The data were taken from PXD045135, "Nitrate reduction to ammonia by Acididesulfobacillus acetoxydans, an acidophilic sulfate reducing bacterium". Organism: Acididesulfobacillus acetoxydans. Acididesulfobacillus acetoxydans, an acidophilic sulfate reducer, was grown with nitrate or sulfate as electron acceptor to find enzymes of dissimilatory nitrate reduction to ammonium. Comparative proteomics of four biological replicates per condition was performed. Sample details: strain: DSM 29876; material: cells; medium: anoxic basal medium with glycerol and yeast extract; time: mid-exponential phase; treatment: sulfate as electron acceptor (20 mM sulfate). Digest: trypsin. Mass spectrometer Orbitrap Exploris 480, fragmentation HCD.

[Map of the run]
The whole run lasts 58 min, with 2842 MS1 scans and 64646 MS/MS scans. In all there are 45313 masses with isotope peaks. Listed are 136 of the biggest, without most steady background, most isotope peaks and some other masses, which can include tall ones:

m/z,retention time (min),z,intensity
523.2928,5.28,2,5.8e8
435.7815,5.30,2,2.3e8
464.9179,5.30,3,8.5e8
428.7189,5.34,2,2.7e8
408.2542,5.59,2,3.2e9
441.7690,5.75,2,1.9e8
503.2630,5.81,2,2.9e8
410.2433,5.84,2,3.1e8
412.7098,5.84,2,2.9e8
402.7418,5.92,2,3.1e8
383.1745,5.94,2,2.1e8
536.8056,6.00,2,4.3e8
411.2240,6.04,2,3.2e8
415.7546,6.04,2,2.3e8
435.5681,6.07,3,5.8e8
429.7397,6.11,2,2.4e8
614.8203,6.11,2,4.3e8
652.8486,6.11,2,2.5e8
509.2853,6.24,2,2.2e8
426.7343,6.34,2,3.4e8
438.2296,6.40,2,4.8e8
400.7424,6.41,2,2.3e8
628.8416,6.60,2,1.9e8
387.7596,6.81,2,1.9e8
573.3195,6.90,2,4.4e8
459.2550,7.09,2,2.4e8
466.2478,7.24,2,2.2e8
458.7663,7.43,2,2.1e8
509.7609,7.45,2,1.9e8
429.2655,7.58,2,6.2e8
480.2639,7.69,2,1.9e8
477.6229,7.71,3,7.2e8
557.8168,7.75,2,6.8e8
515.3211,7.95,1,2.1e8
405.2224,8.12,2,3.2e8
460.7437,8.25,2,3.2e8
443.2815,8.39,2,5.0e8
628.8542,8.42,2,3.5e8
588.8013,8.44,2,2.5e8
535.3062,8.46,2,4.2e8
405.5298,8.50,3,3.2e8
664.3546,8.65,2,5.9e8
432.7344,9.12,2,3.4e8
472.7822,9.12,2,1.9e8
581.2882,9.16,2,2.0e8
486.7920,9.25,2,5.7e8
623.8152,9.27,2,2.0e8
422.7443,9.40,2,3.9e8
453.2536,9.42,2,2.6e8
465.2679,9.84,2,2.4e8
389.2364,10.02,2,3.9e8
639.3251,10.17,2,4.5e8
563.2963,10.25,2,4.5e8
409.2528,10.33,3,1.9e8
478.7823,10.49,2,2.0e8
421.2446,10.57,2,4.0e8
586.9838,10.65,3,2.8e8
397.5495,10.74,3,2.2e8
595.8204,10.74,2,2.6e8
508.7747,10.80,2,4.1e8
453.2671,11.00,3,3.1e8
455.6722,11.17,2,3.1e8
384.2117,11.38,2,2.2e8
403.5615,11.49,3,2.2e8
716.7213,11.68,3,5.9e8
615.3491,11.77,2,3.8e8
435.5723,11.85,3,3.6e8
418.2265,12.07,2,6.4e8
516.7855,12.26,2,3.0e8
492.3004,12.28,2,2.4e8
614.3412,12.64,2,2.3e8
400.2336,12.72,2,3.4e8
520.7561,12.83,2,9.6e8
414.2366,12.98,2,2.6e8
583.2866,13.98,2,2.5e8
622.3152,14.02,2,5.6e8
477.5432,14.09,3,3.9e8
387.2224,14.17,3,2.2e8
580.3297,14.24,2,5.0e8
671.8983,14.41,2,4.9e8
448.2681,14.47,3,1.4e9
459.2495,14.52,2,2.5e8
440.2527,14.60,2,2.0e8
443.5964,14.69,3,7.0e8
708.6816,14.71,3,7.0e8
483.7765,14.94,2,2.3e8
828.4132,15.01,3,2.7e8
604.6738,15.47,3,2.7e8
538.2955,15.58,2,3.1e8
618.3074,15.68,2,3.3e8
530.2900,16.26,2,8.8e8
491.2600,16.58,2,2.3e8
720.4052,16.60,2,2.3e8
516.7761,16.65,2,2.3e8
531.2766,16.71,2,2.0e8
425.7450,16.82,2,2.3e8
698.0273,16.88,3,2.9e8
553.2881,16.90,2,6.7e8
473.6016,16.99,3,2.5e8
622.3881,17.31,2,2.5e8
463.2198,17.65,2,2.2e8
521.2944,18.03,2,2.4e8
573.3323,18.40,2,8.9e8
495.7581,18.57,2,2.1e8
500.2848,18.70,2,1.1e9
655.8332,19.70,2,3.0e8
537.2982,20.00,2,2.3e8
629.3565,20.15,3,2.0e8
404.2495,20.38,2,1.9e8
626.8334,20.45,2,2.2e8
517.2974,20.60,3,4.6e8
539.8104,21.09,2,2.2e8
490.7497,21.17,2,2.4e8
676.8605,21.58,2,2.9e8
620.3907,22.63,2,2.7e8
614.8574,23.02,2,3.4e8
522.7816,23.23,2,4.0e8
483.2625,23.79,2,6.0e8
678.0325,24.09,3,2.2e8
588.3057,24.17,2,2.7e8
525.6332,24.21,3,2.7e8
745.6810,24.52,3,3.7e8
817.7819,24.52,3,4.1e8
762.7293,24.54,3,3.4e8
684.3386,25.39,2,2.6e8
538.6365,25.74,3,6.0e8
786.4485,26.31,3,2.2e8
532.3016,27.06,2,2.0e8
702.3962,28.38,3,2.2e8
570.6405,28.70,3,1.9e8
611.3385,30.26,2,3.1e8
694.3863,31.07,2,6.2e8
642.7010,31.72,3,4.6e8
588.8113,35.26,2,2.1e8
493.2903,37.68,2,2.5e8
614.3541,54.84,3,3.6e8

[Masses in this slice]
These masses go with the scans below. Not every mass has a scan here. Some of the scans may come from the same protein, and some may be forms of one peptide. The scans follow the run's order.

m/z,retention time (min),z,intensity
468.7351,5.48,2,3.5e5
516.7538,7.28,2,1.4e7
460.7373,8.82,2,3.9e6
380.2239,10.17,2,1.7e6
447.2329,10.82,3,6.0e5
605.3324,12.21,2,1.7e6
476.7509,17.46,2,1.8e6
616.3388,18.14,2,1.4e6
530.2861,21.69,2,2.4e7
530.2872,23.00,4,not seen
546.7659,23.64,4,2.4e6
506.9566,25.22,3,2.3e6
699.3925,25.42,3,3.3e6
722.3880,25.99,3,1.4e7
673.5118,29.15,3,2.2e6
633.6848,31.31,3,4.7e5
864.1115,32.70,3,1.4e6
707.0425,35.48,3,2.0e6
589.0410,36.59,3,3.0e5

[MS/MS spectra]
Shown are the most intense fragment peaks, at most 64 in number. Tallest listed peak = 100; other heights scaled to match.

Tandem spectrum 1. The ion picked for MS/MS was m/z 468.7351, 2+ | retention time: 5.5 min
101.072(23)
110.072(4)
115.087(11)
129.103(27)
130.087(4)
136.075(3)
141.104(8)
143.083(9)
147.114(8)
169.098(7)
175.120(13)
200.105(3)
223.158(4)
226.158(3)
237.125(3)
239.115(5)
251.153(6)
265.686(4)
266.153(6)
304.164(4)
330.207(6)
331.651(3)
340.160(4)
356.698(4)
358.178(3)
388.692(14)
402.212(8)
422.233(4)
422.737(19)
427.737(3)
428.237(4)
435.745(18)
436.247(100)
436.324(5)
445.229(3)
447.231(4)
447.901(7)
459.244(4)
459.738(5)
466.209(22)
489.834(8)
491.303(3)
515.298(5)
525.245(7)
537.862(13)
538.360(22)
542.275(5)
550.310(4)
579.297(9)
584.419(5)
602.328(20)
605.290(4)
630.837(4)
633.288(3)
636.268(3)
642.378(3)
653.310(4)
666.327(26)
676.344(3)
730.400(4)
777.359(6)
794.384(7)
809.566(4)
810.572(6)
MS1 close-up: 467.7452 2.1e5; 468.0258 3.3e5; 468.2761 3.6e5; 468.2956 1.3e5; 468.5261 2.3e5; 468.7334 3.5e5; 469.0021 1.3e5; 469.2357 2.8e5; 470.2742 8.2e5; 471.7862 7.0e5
Plausible peptides: {"AAQSLGM[Oxidation]SR": "99%"}
Protein: RNA polymerase sigma factor 54 interaction domain protein (DEACI_1252, A0A8S0W7C9)
Peaks accounted for: 101.072 -> imm Q, 115.087 -> a2, 143.083 -> b2, 175.120 -> y1, 340.160 -> b4-18, 358.178 -> b4, 388.692 -> y7-18^2+, 402.212 -> y4-64, 459.738 -> parent-18^2+, 466.209 -> y4, 515.298 -> y5-64, 579.297 -> y5, 602.328 -> y6-64, 666.327 -> y6, 777.359 -> y7-17, 794.384 -> y7

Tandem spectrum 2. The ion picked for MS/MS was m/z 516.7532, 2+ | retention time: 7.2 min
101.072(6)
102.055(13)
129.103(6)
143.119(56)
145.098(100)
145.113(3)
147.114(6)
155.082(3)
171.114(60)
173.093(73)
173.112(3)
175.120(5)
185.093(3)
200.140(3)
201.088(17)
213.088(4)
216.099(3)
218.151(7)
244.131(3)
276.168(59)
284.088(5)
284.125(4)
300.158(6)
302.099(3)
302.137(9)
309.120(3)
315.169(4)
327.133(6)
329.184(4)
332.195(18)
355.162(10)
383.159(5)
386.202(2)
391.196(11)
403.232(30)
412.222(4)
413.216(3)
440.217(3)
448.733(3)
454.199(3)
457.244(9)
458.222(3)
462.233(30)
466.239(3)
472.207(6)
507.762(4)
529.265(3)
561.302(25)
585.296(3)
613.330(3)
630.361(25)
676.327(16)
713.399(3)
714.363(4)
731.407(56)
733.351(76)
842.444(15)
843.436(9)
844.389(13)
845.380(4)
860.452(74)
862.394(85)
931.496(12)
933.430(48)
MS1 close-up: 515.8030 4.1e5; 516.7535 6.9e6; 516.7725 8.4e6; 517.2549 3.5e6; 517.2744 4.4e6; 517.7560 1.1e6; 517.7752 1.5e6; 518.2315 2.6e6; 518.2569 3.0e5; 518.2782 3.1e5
Plausible peptides: {"VAEGDVADTR": "99%"}
Protein: Aldehyde dehydrogenase family (DEACI_1276, A0A8S0VWA3)
Peaks accounted for: 102.055 -> imm E, 143.119 -> a2, 171.114 -> b2, 175.120 -> y1, 201.088 -> int. AE, 276.168 -> y2, 284.088 -> int. EGD-18, 300.158 -> b3, 302.099 -> int. EGD, 391.196 -> y3, 454.199 -> b5-18, 462.233 -> y4, 472.207 -> b5, 561.302 -> y5, 676.327 -> y6, 733.351 -> y7, 844.389 -> y8-18, 862.394 -> y8, 933.430 -> y9
Probably co-isolated: TAETNLANAK, charge 2, m/z 516.77; its peaks: 147.114 -> y1, 173.093 -> b2, 218.151 -> y2, 302.137 -> b3, 332.195 -> y3, 403.232 -> y4, 630.361 -> y6, 731.407 -> y7, 860.452 -> y8

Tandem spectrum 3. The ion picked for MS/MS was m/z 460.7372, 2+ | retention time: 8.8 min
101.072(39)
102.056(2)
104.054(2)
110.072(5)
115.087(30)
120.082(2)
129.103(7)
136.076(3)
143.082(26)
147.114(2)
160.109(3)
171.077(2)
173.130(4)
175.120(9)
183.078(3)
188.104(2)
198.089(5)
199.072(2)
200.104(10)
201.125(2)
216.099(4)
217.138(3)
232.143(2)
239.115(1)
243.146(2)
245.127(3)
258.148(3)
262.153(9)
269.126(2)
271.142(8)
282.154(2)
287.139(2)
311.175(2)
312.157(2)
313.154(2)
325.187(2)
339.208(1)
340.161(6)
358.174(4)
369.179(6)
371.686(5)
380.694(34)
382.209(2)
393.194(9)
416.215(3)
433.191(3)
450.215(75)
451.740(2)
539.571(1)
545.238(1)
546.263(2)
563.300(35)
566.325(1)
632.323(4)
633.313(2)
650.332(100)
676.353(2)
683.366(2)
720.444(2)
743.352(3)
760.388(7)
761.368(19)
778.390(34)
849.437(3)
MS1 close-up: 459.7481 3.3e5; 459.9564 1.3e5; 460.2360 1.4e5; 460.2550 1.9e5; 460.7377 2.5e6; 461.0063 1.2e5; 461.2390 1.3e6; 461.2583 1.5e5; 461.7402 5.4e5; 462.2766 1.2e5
Relative to scan 1, this peptide measures about 16.00 Da lighter. Shared peaks include scan 1's b2, b4 and y1. Shifted by that mass: that scan's y4 to 450.215, y5 to 563.300, y6 to 650.332, y7 to 778.390.
Plausible peptides: {"AAQSLGMSR": "99%"}
Protein: RNA polymerase sigma factor 54 interaction domain protein (DEACI_1252, A0A8S0W7C9)
Peaks accounted for: 101.072 -> imm Q, 104.054 -> imm M, 115.087 -> a2, 143.082 -> b2, 173.130 -> int. SL-28, 175.120 -> y1, 188.104 -> int. QS-28, 198.089 -> int. QS-18, 200.104 -> int. AQ, 201.125 -> int. SL, 216.099 -> int. QS, 243.146 -> a3, 245.127 -> y2-17, 258.148 -> int. SLG, 262.153 -> y2, 269.126 -> int. AQS-18, 271.142 -> b3, 282.154 -> y5^2+, 287.139 -> int. AQS, 340.161 -> b4-18, 358.174 -> b4, 380.694 -> y7-18^2+, 393.194 -> y3, 416.215 -> y8-18^2+, 433.191 -> y4-17, 450.215 -> y4, 563.300 -> y5, 632.323 -> y6-18, 650.332 -> y6, 760.388 -> y7-18, 761.368 -> y7-17, 778.390 -> y7, 849.437 -> y8

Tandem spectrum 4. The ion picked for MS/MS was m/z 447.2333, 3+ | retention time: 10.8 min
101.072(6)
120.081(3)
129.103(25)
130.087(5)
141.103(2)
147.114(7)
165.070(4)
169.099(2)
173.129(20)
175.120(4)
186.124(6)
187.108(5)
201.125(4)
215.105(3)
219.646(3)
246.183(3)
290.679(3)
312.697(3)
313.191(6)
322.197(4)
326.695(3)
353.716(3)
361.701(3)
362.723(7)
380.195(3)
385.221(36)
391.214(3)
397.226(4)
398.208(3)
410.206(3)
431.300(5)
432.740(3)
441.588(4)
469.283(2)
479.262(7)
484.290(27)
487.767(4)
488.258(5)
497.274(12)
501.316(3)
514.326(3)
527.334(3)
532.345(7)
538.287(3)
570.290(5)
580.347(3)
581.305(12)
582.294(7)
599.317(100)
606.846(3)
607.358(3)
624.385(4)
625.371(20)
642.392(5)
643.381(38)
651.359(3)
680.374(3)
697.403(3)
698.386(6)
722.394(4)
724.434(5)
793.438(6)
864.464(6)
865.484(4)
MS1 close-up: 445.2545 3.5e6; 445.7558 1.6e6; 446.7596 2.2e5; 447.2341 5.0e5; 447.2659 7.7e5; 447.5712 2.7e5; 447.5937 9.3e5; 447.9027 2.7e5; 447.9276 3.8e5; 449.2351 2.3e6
Plausible peptides: {"SIM[Oxidation]QAAASNFKR": "90%"}
Protein: Aldehyde dehydrogenase family (DEACI_1276, A0A8S0VWA3)
Peaks accounted for: 101.072 -> imm Q, 120.081 -> imm F, 173.129 -> a2, 175.120 -> y1, 201.125 -> b2, 361.701 -> y6^2+, 397.226 -> y7^2+, 432.740 -> y8^2+, 487.767 -> y9-18^2+, 488.258 -> y9-17^2+, 538.287 -> y10-64^2+, 570.290 -> y10^2+, 651.359 -> y5, 722.394 -> y6, 793.438 -> y7, 864.464 -> y8

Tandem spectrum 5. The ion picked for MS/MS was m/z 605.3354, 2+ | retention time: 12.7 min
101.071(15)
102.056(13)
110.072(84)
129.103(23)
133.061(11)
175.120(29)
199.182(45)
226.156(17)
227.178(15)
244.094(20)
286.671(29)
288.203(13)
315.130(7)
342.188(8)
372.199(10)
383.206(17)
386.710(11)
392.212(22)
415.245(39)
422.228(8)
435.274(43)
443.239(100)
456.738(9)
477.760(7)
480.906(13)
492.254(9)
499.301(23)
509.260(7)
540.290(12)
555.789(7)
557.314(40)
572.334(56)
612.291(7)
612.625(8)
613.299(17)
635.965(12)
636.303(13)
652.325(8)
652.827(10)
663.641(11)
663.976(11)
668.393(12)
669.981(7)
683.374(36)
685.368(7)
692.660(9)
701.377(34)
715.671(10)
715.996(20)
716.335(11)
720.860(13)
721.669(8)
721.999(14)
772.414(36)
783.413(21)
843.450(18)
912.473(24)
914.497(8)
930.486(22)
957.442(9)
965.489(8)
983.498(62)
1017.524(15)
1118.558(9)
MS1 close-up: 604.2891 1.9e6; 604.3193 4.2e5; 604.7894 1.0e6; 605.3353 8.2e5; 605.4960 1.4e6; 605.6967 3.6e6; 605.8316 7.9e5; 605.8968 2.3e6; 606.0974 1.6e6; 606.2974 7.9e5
Plausible peptides: {"IIAET[Dehydrated]SNPNLR": "55%", "IIAETS[Dehydrated]NPNLR": "35%"}
Protein: Coat F domain (DEACI_2870, A0A8S0XYI2)
Peaks accounted for, taking the likeliest candidate: 102.056 -> imm E, 175.120 -> y1, 199.182 -> a2, 227.178 -> b2, 288.203 -> y2, 383.206 -> y7-18^2+, 392.212 -> y7^2+, 456.738 -> y8^2+, 492.254 -> y9^2+, 499.301 -> y4, 540.290 -> y10-17^2+, 783.413 -> y7, 912.473 -> y8, 965.489 -> y9-18, 983.498 -> y9, 1017.524 -> b10-18

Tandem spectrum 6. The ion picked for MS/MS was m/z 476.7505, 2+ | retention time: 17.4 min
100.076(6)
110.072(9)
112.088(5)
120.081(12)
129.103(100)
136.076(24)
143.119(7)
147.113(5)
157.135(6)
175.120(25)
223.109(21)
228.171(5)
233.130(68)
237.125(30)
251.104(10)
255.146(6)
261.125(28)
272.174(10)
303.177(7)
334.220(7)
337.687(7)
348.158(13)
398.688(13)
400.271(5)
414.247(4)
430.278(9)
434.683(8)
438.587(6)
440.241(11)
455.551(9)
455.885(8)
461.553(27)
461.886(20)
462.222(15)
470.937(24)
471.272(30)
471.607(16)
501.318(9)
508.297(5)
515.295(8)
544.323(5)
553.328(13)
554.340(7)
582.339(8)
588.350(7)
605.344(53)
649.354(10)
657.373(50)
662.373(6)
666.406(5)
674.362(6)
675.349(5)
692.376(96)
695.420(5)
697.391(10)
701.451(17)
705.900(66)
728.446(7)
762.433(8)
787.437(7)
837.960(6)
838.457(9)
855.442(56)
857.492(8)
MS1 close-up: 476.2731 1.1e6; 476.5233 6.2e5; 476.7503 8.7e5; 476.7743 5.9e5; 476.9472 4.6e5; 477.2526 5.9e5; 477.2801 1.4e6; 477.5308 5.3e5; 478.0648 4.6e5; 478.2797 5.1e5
Plausible peptides: {"PYSPYGLR": "98%"}
Protein: GTP cyclohydrolase 1 type 2 homolog (DEACI_4038, A0A8S0Y4T4)
Peaks accounted for: 112.088 -> imm R-17, 136.076 -> imm Y, 175.120 -> y1, 233.130 -> a2, 261.125 -> b2, 303.177 -> y5^2+, 337.687 -> y6-18^2+, 348.158 -> b3, 508.297 -> y4, 605.344 -> y5, 674.362 -> y6-18, 675.349 -> y6-17, 692.376 -> y6, 855.442 -> y7

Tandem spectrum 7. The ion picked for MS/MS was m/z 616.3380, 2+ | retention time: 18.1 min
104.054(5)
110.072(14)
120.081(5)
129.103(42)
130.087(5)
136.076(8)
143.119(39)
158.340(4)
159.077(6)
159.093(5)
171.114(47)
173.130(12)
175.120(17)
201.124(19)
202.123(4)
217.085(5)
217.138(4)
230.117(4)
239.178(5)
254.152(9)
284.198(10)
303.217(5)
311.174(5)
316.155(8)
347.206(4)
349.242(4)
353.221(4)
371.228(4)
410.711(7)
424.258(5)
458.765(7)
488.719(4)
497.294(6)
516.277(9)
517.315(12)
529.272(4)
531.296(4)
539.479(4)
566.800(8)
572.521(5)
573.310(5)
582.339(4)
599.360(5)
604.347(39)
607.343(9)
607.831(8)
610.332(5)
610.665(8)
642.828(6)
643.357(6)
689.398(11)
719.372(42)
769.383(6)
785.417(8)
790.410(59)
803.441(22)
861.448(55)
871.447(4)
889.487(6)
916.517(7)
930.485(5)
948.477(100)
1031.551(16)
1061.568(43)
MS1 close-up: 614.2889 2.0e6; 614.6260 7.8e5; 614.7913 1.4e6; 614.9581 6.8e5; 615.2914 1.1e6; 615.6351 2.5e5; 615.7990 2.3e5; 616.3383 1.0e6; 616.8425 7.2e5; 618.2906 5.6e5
Plausible peptides: {"AVLSAADSGLTAR": "99%"}
Protein: GTP cyclohydrolase 1 type 2 homolog (DEACI_4038, A0A8S0Y4T4)
Peaks accounted for: 143.119 -> a2, 159.077 -> int. SA, 171.114 -> b2, 173.130 -> int. LS-28, 175.120 -> y1, 201.124 -> int. LS, 230.117 -> int. SAA, 284.198 -> b3, 347.206 -> y3, 353.221 -> b4-18, 371.228 -> b4, 424.258 -> b5-18, 517.315 -> y5, 604.347 -> y6, 607.831 -> parent-17^2+, 719.372 -> y7, 790.410 -> y8, 861.448 -> y9, 948.477 -> y10, 1061.568 -> y11

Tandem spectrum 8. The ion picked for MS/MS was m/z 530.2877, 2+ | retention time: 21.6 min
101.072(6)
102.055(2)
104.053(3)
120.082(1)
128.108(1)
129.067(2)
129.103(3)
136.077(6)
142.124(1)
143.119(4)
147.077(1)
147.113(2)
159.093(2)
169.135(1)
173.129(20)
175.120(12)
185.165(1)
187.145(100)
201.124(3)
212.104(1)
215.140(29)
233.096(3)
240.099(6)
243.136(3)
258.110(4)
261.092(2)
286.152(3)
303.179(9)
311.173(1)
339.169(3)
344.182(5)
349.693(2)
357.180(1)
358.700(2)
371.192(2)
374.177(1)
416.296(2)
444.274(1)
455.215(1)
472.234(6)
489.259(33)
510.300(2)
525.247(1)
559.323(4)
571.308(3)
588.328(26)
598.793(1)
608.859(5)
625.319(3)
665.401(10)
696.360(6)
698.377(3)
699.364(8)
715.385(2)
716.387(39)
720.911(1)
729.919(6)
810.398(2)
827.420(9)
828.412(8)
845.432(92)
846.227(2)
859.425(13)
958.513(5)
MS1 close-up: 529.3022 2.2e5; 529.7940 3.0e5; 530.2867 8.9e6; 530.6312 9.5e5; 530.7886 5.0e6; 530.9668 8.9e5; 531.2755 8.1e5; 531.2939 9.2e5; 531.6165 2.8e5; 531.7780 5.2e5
Plausible peptides: {"TLEQVWQR": "99%"}
Protein: GTP cyclohydrolase 1 type 2 homolog (DEACI_4038, A0A8S0Y4T4)
Peaks accounted for: 101.072 -> imm Q, 102.055 -> imm E, 159.093 -> imm W, 175.120 -> y1, 187.145 -> a2, 215.140 -> b2, 240.099 -> int. EQ-18, 243.136 -> int. LE, 258.110 -> int. EQ, 286.152 -> y2-17, 303.179 -> y2, 339.169 -> int. EQV-18, 344.182 -> b3, 357.180 -> int. EQV, 358.700 -> y5^2+, 371.192 -> int. LEQ, 455.215 -> b4-17, 489.259 -> y3, 571.308 -> b5, 588.328 -> y4, 699.364 -> y5-17, 716.387 -> y5, 827.420 -> y6-18, 828.412 -> y6-17, 845.432 -> y6, 958.513 -> y7

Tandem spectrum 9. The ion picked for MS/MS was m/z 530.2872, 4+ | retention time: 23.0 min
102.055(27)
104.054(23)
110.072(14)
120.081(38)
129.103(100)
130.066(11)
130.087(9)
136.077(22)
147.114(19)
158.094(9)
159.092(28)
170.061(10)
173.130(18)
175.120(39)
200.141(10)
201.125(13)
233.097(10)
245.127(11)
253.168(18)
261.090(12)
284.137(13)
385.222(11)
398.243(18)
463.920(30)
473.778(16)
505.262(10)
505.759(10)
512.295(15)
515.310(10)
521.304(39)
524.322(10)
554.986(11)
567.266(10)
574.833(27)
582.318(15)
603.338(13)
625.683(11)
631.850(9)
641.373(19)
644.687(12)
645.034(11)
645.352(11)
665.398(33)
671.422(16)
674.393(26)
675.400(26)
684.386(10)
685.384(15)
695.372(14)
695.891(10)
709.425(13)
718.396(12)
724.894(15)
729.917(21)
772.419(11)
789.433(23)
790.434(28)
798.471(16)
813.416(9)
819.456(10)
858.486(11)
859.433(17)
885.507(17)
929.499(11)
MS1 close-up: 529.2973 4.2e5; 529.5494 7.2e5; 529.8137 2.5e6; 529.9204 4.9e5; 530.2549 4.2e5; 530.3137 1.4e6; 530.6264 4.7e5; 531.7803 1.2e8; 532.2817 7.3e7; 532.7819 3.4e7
Plausible peptides: {"WGPDVKTWPARPSEIPPGK": "90%"}
Protein: UDP-N-acetylmuramoyl-tripeptide--D-alanyl-D-alanine ligase (murF, A0A8S0WHS8)
Peaks accounted for: 102.055 -> imm E, 129.103 -> y1-18, 130.087 -> y1-17, 147.114 -> y1, 159.092 -> imm W, 398.243 -> y4, 554.986 -> y15^3+, 574.833 -> y11^2+, 625.683 -> y17^3+, 644.687 -> y18^3+, 718.396 -> y13^2+, 929.499 -> y17-17^2+

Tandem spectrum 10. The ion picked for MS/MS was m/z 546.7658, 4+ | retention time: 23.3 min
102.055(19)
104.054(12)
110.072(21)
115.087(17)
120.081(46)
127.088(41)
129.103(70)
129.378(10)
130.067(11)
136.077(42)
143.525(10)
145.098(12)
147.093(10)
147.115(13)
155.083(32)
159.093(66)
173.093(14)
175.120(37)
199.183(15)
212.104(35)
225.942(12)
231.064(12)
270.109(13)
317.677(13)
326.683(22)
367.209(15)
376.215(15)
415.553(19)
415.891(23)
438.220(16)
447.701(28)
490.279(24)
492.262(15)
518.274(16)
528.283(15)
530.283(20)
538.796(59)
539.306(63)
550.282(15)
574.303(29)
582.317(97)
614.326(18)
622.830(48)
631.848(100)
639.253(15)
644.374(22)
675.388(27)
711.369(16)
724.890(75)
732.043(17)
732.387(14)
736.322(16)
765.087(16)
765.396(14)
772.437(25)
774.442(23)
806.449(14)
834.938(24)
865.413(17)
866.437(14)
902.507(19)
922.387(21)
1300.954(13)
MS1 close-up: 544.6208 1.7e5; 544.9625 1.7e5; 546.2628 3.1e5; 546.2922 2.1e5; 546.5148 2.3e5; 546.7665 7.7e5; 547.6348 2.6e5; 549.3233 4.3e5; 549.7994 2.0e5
Plausible peptides: {"EAFDHGPWPNMQVTERAAK": "90%"}
Protein: Aldehyde dehydrogenase family (DEACI_1276, A0A8S0VWA3)
Peaks accounted for: 102.055 -> a1, 104.054 -> imm M, 110.072 -> imm H, 120.081 -> imm F, 129.103 -> y1-18, 145.098 -> y3^2+, 147.115 -> y1, 159.093 -> imm W, 173.093 -> a2, 415.553 -> y11^3+, 415.891 -> y11^3+ iso1, 574.303 -> y10^2+, 614.326 -> y11-17^2+, 622.830 -> y11^2+, 639.253 -> b6-18, 675.388 -> y6, 736.322 -> b7-18, 774.442 -> y7, 902.507 -> y8, 922.387 -> b8-18

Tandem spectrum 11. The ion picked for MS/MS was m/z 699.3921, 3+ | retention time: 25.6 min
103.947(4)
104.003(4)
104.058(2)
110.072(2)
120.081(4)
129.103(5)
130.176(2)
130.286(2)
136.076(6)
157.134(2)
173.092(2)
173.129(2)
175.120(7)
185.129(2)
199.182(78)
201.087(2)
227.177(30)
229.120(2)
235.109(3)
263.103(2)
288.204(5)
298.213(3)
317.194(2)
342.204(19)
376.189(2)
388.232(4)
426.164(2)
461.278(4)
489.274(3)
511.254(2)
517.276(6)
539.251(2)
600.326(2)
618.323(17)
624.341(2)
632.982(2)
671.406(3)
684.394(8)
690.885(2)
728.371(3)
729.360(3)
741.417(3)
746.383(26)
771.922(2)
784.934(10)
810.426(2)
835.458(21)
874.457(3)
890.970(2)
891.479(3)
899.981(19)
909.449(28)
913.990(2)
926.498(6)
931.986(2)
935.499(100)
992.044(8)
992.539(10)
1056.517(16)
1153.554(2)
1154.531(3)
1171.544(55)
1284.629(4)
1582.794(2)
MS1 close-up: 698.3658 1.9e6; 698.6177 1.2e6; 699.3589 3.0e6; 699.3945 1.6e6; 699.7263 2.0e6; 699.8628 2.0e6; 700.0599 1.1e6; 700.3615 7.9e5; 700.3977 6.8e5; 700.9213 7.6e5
Plausible peptides: {"IIAETSNPNLRQTLQEIR": "99%"}
Protein: Coat F domain (DEACI_2870, A0A8S0XYI2)
Peaks accounted for: 157.134 -> int. IA-28, 173.092 -> int. AE-28, 175.120 -> y1, 185.129 -> int. IA, 199.182 -> a2, 201.087 -> int. AE, 227.177 -> b2, 288.204 -> y2, 298.213 -> b3, 600.326 -> y15^3+, 684.394 -> y11^2+, 741.417 -> y12^2+, 784.934 -> y13^2+, 835.458 -> y14^2+, 890.970 -> y15-18^2+, 891.479 -> y15-18^2+ iso1, 899.981 -> y15^2+, 926.498 -> y16-18^2+, 935.499 -> y16^2+, 992.044 -> y17^2+, 992.539 -> y17^2+ iso1
Probably co-isolated: IIDFYQTEAAAR, charge 2, m/z 699.36; its peaks: 317.194 -> y3, 342.204 -> b3, 388.232 -> y4, 489.274 -> b4, 517.276 -> y5, 618.323 -> y6, 746.383 -> y7, 909.449 -> y8, 1056.517 -> y9, 1171.544 -> y10, 1284.629 -> y11

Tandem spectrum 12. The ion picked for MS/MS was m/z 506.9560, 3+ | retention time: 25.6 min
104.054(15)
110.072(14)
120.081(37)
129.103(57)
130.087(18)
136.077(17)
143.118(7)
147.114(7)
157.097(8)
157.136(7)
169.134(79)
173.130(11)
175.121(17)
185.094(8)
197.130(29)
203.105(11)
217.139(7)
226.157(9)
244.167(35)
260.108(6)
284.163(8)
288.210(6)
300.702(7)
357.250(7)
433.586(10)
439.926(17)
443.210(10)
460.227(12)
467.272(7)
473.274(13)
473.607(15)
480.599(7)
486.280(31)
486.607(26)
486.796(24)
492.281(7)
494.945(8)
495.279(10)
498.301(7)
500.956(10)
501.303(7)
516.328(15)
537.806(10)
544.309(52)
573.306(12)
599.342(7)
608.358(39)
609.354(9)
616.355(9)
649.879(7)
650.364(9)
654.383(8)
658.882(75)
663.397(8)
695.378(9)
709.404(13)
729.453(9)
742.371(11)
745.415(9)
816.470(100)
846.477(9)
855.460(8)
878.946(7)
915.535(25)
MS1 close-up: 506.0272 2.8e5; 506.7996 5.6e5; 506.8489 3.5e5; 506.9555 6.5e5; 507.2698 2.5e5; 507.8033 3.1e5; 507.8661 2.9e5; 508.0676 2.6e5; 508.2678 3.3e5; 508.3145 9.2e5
Plausible peptides: {"TTTKDMVAAVLGRR": "99%"}
Protein: UDP-N-acetylmuramoyl-tripeptide--D-alanyl-D-alanine ligase (murF, A0A8S0WHS8)
Peaks accounted for: 104.054 -> imm M, 175.121 -> y1, 185.094 -> b2-18, 203.105 -> b2, 300.702 -> y5^2+, 473.274 -> y13^3+, 473.607 -> y13^3+ iso1, 486.796 -> y9^2+, 500.956 -> parent-18^3+, 544.309 -> y10^2+, 608.358 -> y11^2+, 649.879 -> y12-18^2+, 650.364 -> y12-17^2+, 658.882 -> y12^2+, 709.404 -> y13^2+

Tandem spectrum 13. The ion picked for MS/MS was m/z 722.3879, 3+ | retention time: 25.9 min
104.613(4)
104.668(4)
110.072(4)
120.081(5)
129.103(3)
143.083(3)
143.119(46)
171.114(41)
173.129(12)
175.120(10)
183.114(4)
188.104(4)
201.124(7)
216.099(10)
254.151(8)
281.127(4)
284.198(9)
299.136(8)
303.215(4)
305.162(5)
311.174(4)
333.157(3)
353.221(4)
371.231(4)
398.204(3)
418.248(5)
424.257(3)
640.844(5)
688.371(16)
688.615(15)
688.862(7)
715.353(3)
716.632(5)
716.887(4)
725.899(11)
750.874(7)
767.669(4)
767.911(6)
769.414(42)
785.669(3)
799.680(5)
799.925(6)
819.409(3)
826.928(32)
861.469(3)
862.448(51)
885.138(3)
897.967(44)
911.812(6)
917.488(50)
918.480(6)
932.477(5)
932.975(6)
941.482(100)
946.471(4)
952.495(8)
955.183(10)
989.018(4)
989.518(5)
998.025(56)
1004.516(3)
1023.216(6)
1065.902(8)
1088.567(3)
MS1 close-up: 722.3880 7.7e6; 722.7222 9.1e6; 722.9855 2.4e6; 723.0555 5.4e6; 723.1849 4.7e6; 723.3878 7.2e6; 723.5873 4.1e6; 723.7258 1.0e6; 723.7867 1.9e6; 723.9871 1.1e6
Compared with scan 7, this peptide measures about 933.48 Da heavier. Shared peaks include that scan's b2, b3, b4 and y1.
Plausible peptides: {"AVLSAADSGLTARPYSPYGLR": "99%"}
Protein: GTP cyclohydrolase 1 type 2 homolog (DEACI_4038, A0A8S0Y4T4)
Peaks accounted for: 143.083 -> int. AA, 143.119 -> a2, 171.114 -> b2, 173.129 -> int. LS-28, 175.120 -> y1, 183.114 -> int. LS-18, 201.124 -> int. LS, 284.198 -> b3, 353.221 -> b4-18, 371.231 -> b4, 424.257 -> b5-18, 640.844 -> y11^2+, 716.887 -> y13-18^2+, 725.899 -> y13^2+, 769.414 -> y14^2+, 826.928 -> y15^2+, 862.448 -> y16^2+, 897.967 -> y17^2+, 932.477 -> y18-18^2+, 932.975 -> y18-17^2+, 941.482 -> y18^2+, 952.495 -> y8, 989.018 -> y19-18^2+, 989.518 -> y19-17^2+, 998.025 -> y19^2+

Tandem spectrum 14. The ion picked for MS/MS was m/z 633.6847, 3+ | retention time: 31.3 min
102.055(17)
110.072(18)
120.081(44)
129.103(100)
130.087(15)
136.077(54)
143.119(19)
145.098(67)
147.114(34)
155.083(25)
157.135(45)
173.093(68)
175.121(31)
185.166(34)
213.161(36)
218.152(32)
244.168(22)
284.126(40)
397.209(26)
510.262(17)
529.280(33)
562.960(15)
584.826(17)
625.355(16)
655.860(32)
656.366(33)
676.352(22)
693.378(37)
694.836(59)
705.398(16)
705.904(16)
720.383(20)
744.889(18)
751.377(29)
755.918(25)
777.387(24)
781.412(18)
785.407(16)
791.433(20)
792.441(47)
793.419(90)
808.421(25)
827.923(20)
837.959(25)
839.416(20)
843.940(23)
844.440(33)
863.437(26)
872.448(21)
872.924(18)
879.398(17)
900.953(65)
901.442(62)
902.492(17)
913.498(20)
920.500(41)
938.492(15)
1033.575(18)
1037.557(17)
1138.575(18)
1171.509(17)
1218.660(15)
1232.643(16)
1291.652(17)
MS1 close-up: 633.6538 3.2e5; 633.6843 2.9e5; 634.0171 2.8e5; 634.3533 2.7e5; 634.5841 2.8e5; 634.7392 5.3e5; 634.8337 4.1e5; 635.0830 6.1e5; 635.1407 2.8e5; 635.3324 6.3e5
Plausible peptides: {"VLTPGAQWEIKEMLQR": "90%"}
Protein: Flavin-dependent thymidylate synthase (thyX, A0A8S0WLM2)
Peaks accounted for: 102.055 -> imm E, 175.121 -> y1, 185.166 -> a2, 213.161 -> b2, 529.280 -> y13^3+, 562.960 -> y14^3+, 676.352 -> y5, 744.889 -> y12^2+, 793.419 -> y13^2+, 843.940 -> y14^2+, 844.440 -> y14^2+ iso1, 1232.643 -> y9

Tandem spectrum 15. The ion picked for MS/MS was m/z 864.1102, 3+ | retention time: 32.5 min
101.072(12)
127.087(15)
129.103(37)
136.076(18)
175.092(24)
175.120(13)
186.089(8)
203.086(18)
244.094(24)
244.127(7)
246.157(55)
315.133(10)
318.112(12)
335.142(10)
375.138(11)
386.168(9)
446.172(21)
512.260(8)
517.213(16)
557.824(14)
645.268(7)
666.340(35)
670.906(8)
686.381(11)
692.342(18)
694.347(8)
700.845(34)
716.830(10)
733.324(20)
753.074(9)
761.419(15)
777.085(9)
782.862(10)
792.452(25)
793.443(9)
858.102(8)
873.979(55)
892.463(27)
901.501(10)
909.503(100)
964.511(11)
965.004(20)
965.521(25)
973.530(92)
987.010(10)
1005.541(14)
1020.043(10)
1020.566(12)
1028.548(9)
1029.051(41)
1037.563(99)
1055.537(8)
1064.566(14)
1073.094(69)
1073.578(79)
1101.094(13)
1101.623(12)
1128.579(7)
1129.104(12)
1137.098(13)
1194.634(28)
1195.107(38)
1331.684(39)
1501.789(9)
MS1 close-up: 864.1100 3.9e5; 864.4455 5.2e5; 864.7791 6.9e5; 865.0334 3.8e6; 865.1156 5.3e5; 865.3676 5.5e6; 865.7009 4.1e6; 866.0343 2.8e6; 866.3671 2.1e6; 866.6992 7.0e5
Plausible peptides: {"AMDQAQQAYNELLALGVKREDAR": "99%"}
Protein: Flavin-dependent thymidylate synthase (thyX, A0A8S0WLM2)
Peaks accounted for: 101.072 -> imm Q, 136.076 -> imm Y, 175.092 -> a2, 175.120 -> y1, 203.086 -> b2, 244.094 -> int. DQ, 246.157 -> y2, 315.133 -> int. DQA, 318.112 -> b3, 375.138 -> int. MDQ, 446.172 -> b4, 517.213 -> b5, 557.824 -> y10^2+, 645.268 -> b6, 670.906 -> y12^2+, 792.452 -> y14^2+, 858.102 -> parent-18^3+, 873.979 -> y15^2+, 909.503 -> y16^2+, 964.511 -> y17-18^2+, 965.004 -> y17-17^2+, 973.530 -> y17^2+, 1028.548 -> y18-18^2+, 1029.051 -> y18-17^2+, 1037.563 -> y18^2+, 1064.566 -> y19-17^2+, 1073.094 -> y19^2+, 1128.579 -> y20-17^2+, 1137.098 -> y20^2+, 1194.634 -> y21^2+

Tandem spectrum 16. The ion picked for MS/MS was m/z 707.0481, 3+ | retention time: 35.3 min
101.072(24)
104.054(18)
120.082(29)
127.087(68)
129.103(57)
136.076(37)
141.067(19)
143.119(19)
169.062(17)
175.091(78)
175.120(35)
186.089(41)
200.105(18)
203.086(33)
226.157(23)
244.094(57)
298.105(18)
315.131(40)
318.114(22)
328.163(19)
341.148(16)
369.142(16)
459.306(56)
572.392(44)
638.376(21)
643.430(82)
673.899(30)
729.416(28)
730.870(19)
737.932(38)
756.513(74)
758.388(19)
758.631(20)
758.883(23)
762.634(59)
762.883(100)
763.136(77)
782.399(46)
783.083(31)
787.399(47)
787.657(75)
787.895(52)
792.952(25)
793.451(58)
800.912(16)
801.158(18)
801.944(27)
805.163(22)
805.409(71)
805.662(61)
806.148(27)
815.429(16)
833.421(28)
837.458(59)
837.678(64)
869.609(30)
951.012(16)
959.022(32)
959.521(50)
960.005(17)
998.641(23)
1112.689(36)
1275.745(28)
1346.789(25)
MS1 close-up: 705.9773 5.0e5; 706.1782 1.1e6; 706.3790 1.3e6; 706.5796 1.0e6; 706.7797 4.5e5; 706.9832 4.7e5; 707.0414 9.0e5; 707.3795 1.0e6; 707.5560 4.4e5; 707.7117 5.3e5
Against scan 15, this peptide measures about 471.19 Da lighter. Shared peaks include scan 15's b2, b3 and y1. Shifted by that mass, divided by the ion's charge: that scan's y15^2+ to 638.376 (y11^2+ here), y16^2+ to 673.899 (y12^2+ here), y17^2+ to 737.932 (y13^2+ here), y21^2+ to 959.022 (y17^2+ here).
Plausible peptides: {"AMDQAQQAYNELLALGVKR": "90%"}
Protein: Flavin-dependent thymidylate synthase (thyX, A0A8S0WLM2)
Peaks accounted for: 101.072 -> imm Q, 104.054 -> imm M, 136.076 -> imm Y, 175.091 -> a2, 175.120 -> y1, 203.086 -> b2, 315.131 -> int. DQA, 318.114 -> b3, 328.163 -> int. QAQ, 459.306 -> y4, 572.392 -> y5, 638.376 -> y11^2+, 643.430 -> y6, 673.899 -> y12^2+, 729.416 -> y13-17^2+, 737.932 -> y13^2+, 756.513 -> y7, 792.952 -> y14-18^2+, 793.451 -> y14-17^2+, 869.609 -> y8, 959.022 -> y17^2+, 959.521 -> y17^2+ iso1, 998.641 -> y9, 1112.689 -> y10, 1275.745 -> y11, 1346.789 -> y12

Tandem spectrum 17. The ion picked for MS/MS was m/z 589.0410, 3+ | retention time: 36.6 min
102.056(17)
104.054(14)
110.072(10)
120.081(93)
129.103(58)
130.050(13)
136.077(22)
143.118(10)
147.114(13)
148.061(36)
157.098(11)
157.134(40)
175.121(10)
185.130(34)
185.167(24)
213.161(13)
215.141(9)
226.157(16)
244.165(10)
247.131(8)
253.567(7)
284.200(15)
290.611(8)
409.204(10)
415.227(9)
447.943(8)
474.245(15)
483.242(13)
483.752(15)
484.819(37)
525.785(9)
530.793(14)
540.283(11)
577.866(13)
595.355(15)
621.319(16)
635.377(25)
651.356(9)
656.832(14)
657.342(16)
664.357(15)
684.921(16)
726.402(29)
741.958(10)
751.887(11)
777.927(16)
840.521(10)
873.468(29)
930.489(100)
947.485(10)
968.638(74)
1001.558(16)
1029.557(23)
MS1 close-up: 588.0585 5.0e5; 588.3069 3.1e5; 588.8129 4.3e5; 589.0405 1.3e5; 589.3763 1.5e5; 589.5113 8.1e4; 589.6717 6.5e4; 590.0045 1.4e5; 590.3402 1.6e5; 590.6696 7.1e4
Plausible peptides: {"ALVLVDSVPVALRTLAK": "90%"}
Protein: UDP-N-acetylmuramoyl-tripeptide--D-alanyl-D-alanine ligase (murF, A0A8S0WHS8)
Peaks accounted for: 129.103 -> y1-18, 147.114 -> y1, 157.134 -> a2, 185.130 -> b2, 284.200 -> b3, 484.819 -> y9^2+, 577.866 -> y11^2+, 684.921 -> y13^2+, 968.638 -> y9
Probably co-isolated: RPIIDMFGVE, charge 2, m/z 588.81; its peaks: 148.061 -> y1, 247.131 -> y2, 726.402 -> b6, 873.468 -> b7, 930.489 -> b8, 1029.557 -> b9

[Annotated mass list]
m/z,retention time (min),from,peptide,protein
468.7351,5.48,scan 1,AAQSLGM[Oxidation]SR,RNA polymerase sigma factor 54 interaction domain protein (A0A8S0W7C9)
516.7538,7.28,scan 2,VAEGDVADTR,Aldehyde dehydrogenase family (A0A8S0VWA3)
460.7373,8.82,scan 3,AAQSLGMSR,RNA polymerase sigma factor 54 interaction domain protein (A0A8S0W7C9)
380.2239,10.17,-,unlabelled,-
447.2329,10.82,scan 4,SIM[Oxidation]QAAASNFKR,Aldehyde dehydrogenase family (A0A8S0VWA3)
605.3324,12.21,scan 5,IIAET[Dehydrated]SNPNLR (site uncertain),Coat F domain (A0A8S0XYI2)
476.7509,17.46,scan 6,PYSPYGLR,GTP cyclohydrolase 1 type 2 homolog (A0A8S0Y4T4)
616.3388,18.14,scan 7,AVLSAADSGLTAR,GTP cyclohydrolase 1 type 2 homolog (A0A8S0Y4T4)
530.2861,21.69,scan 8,TLEQVWQR,GTP cyclohydrolase 1 type 2 homolog (A0A8S0Y4T4)
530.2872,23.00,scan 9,WGPDVKTWPARPSEIPPGK,murF
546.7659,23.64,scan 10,EAFDHGPWPNMQVTERAAK,Aldehyde dehydrogenase family (A0A8S0VWA3)
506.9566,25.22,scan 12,TTTKDMVAAVLGRR,murF
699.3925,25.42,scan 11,IIAETSNPNLRQTLQEIR,Coat F domain (A0A8S0XYI2)
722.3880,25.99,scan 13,AVLSAADSGLTARPYSPYGLR,GTP cyclohydrolase 1 type 2 homolog (A0A8S0Y4T4)
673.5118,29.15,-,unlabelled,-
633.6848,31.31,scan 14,VLTPGAQWEIKEMLQR,thyX
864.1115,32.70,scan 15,AMDQAQQAYNELLALGVKREDAR,thyX
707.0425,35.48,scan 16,AMDQAQQAYNELLALGVKR,thyX
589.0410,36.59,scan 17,ALVLVDSVPVALRTLAK,murF

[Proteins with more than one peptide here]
- Scans 2, 4 and 10: 3 peptides of Aldehyde dehydrogenase family (DEACI_1276, A0A8S0VWA3). These scans cover residues 35-44, 52-70 and 234-245 of its 488 residues.
- Scans 5 and 11: 2 peptides of Coat F domain (DEACI_2870, A0A8S0XYI2). These scans cover residues 24-41 of its 82 residues.
- Scans 6, 7, 8 and 13: 4 peptides of GTP cyclohydrolase 1 type 2 homolog (DEACI_4038, A0A8S0Y4T4). These scans cover residues 261-268 and 271-291 of its 388 residues.
- Scans 9, 12 and 17: 3 peptides of UDP-N-acetylmuramoyl-tripeptide--D-alanyl-D-alanine ligase (murF, A0A8S0WHS8). These scans cover residues 71-106 and 126-139 of its 478 residues.
- Scans 14, 15 and 16: 3 peptides of Flavin-dependent thymidylate synthase (thyX, A0A8S0WLM2). These scans cover residues 125-147 and 175-190 of its 210 residues.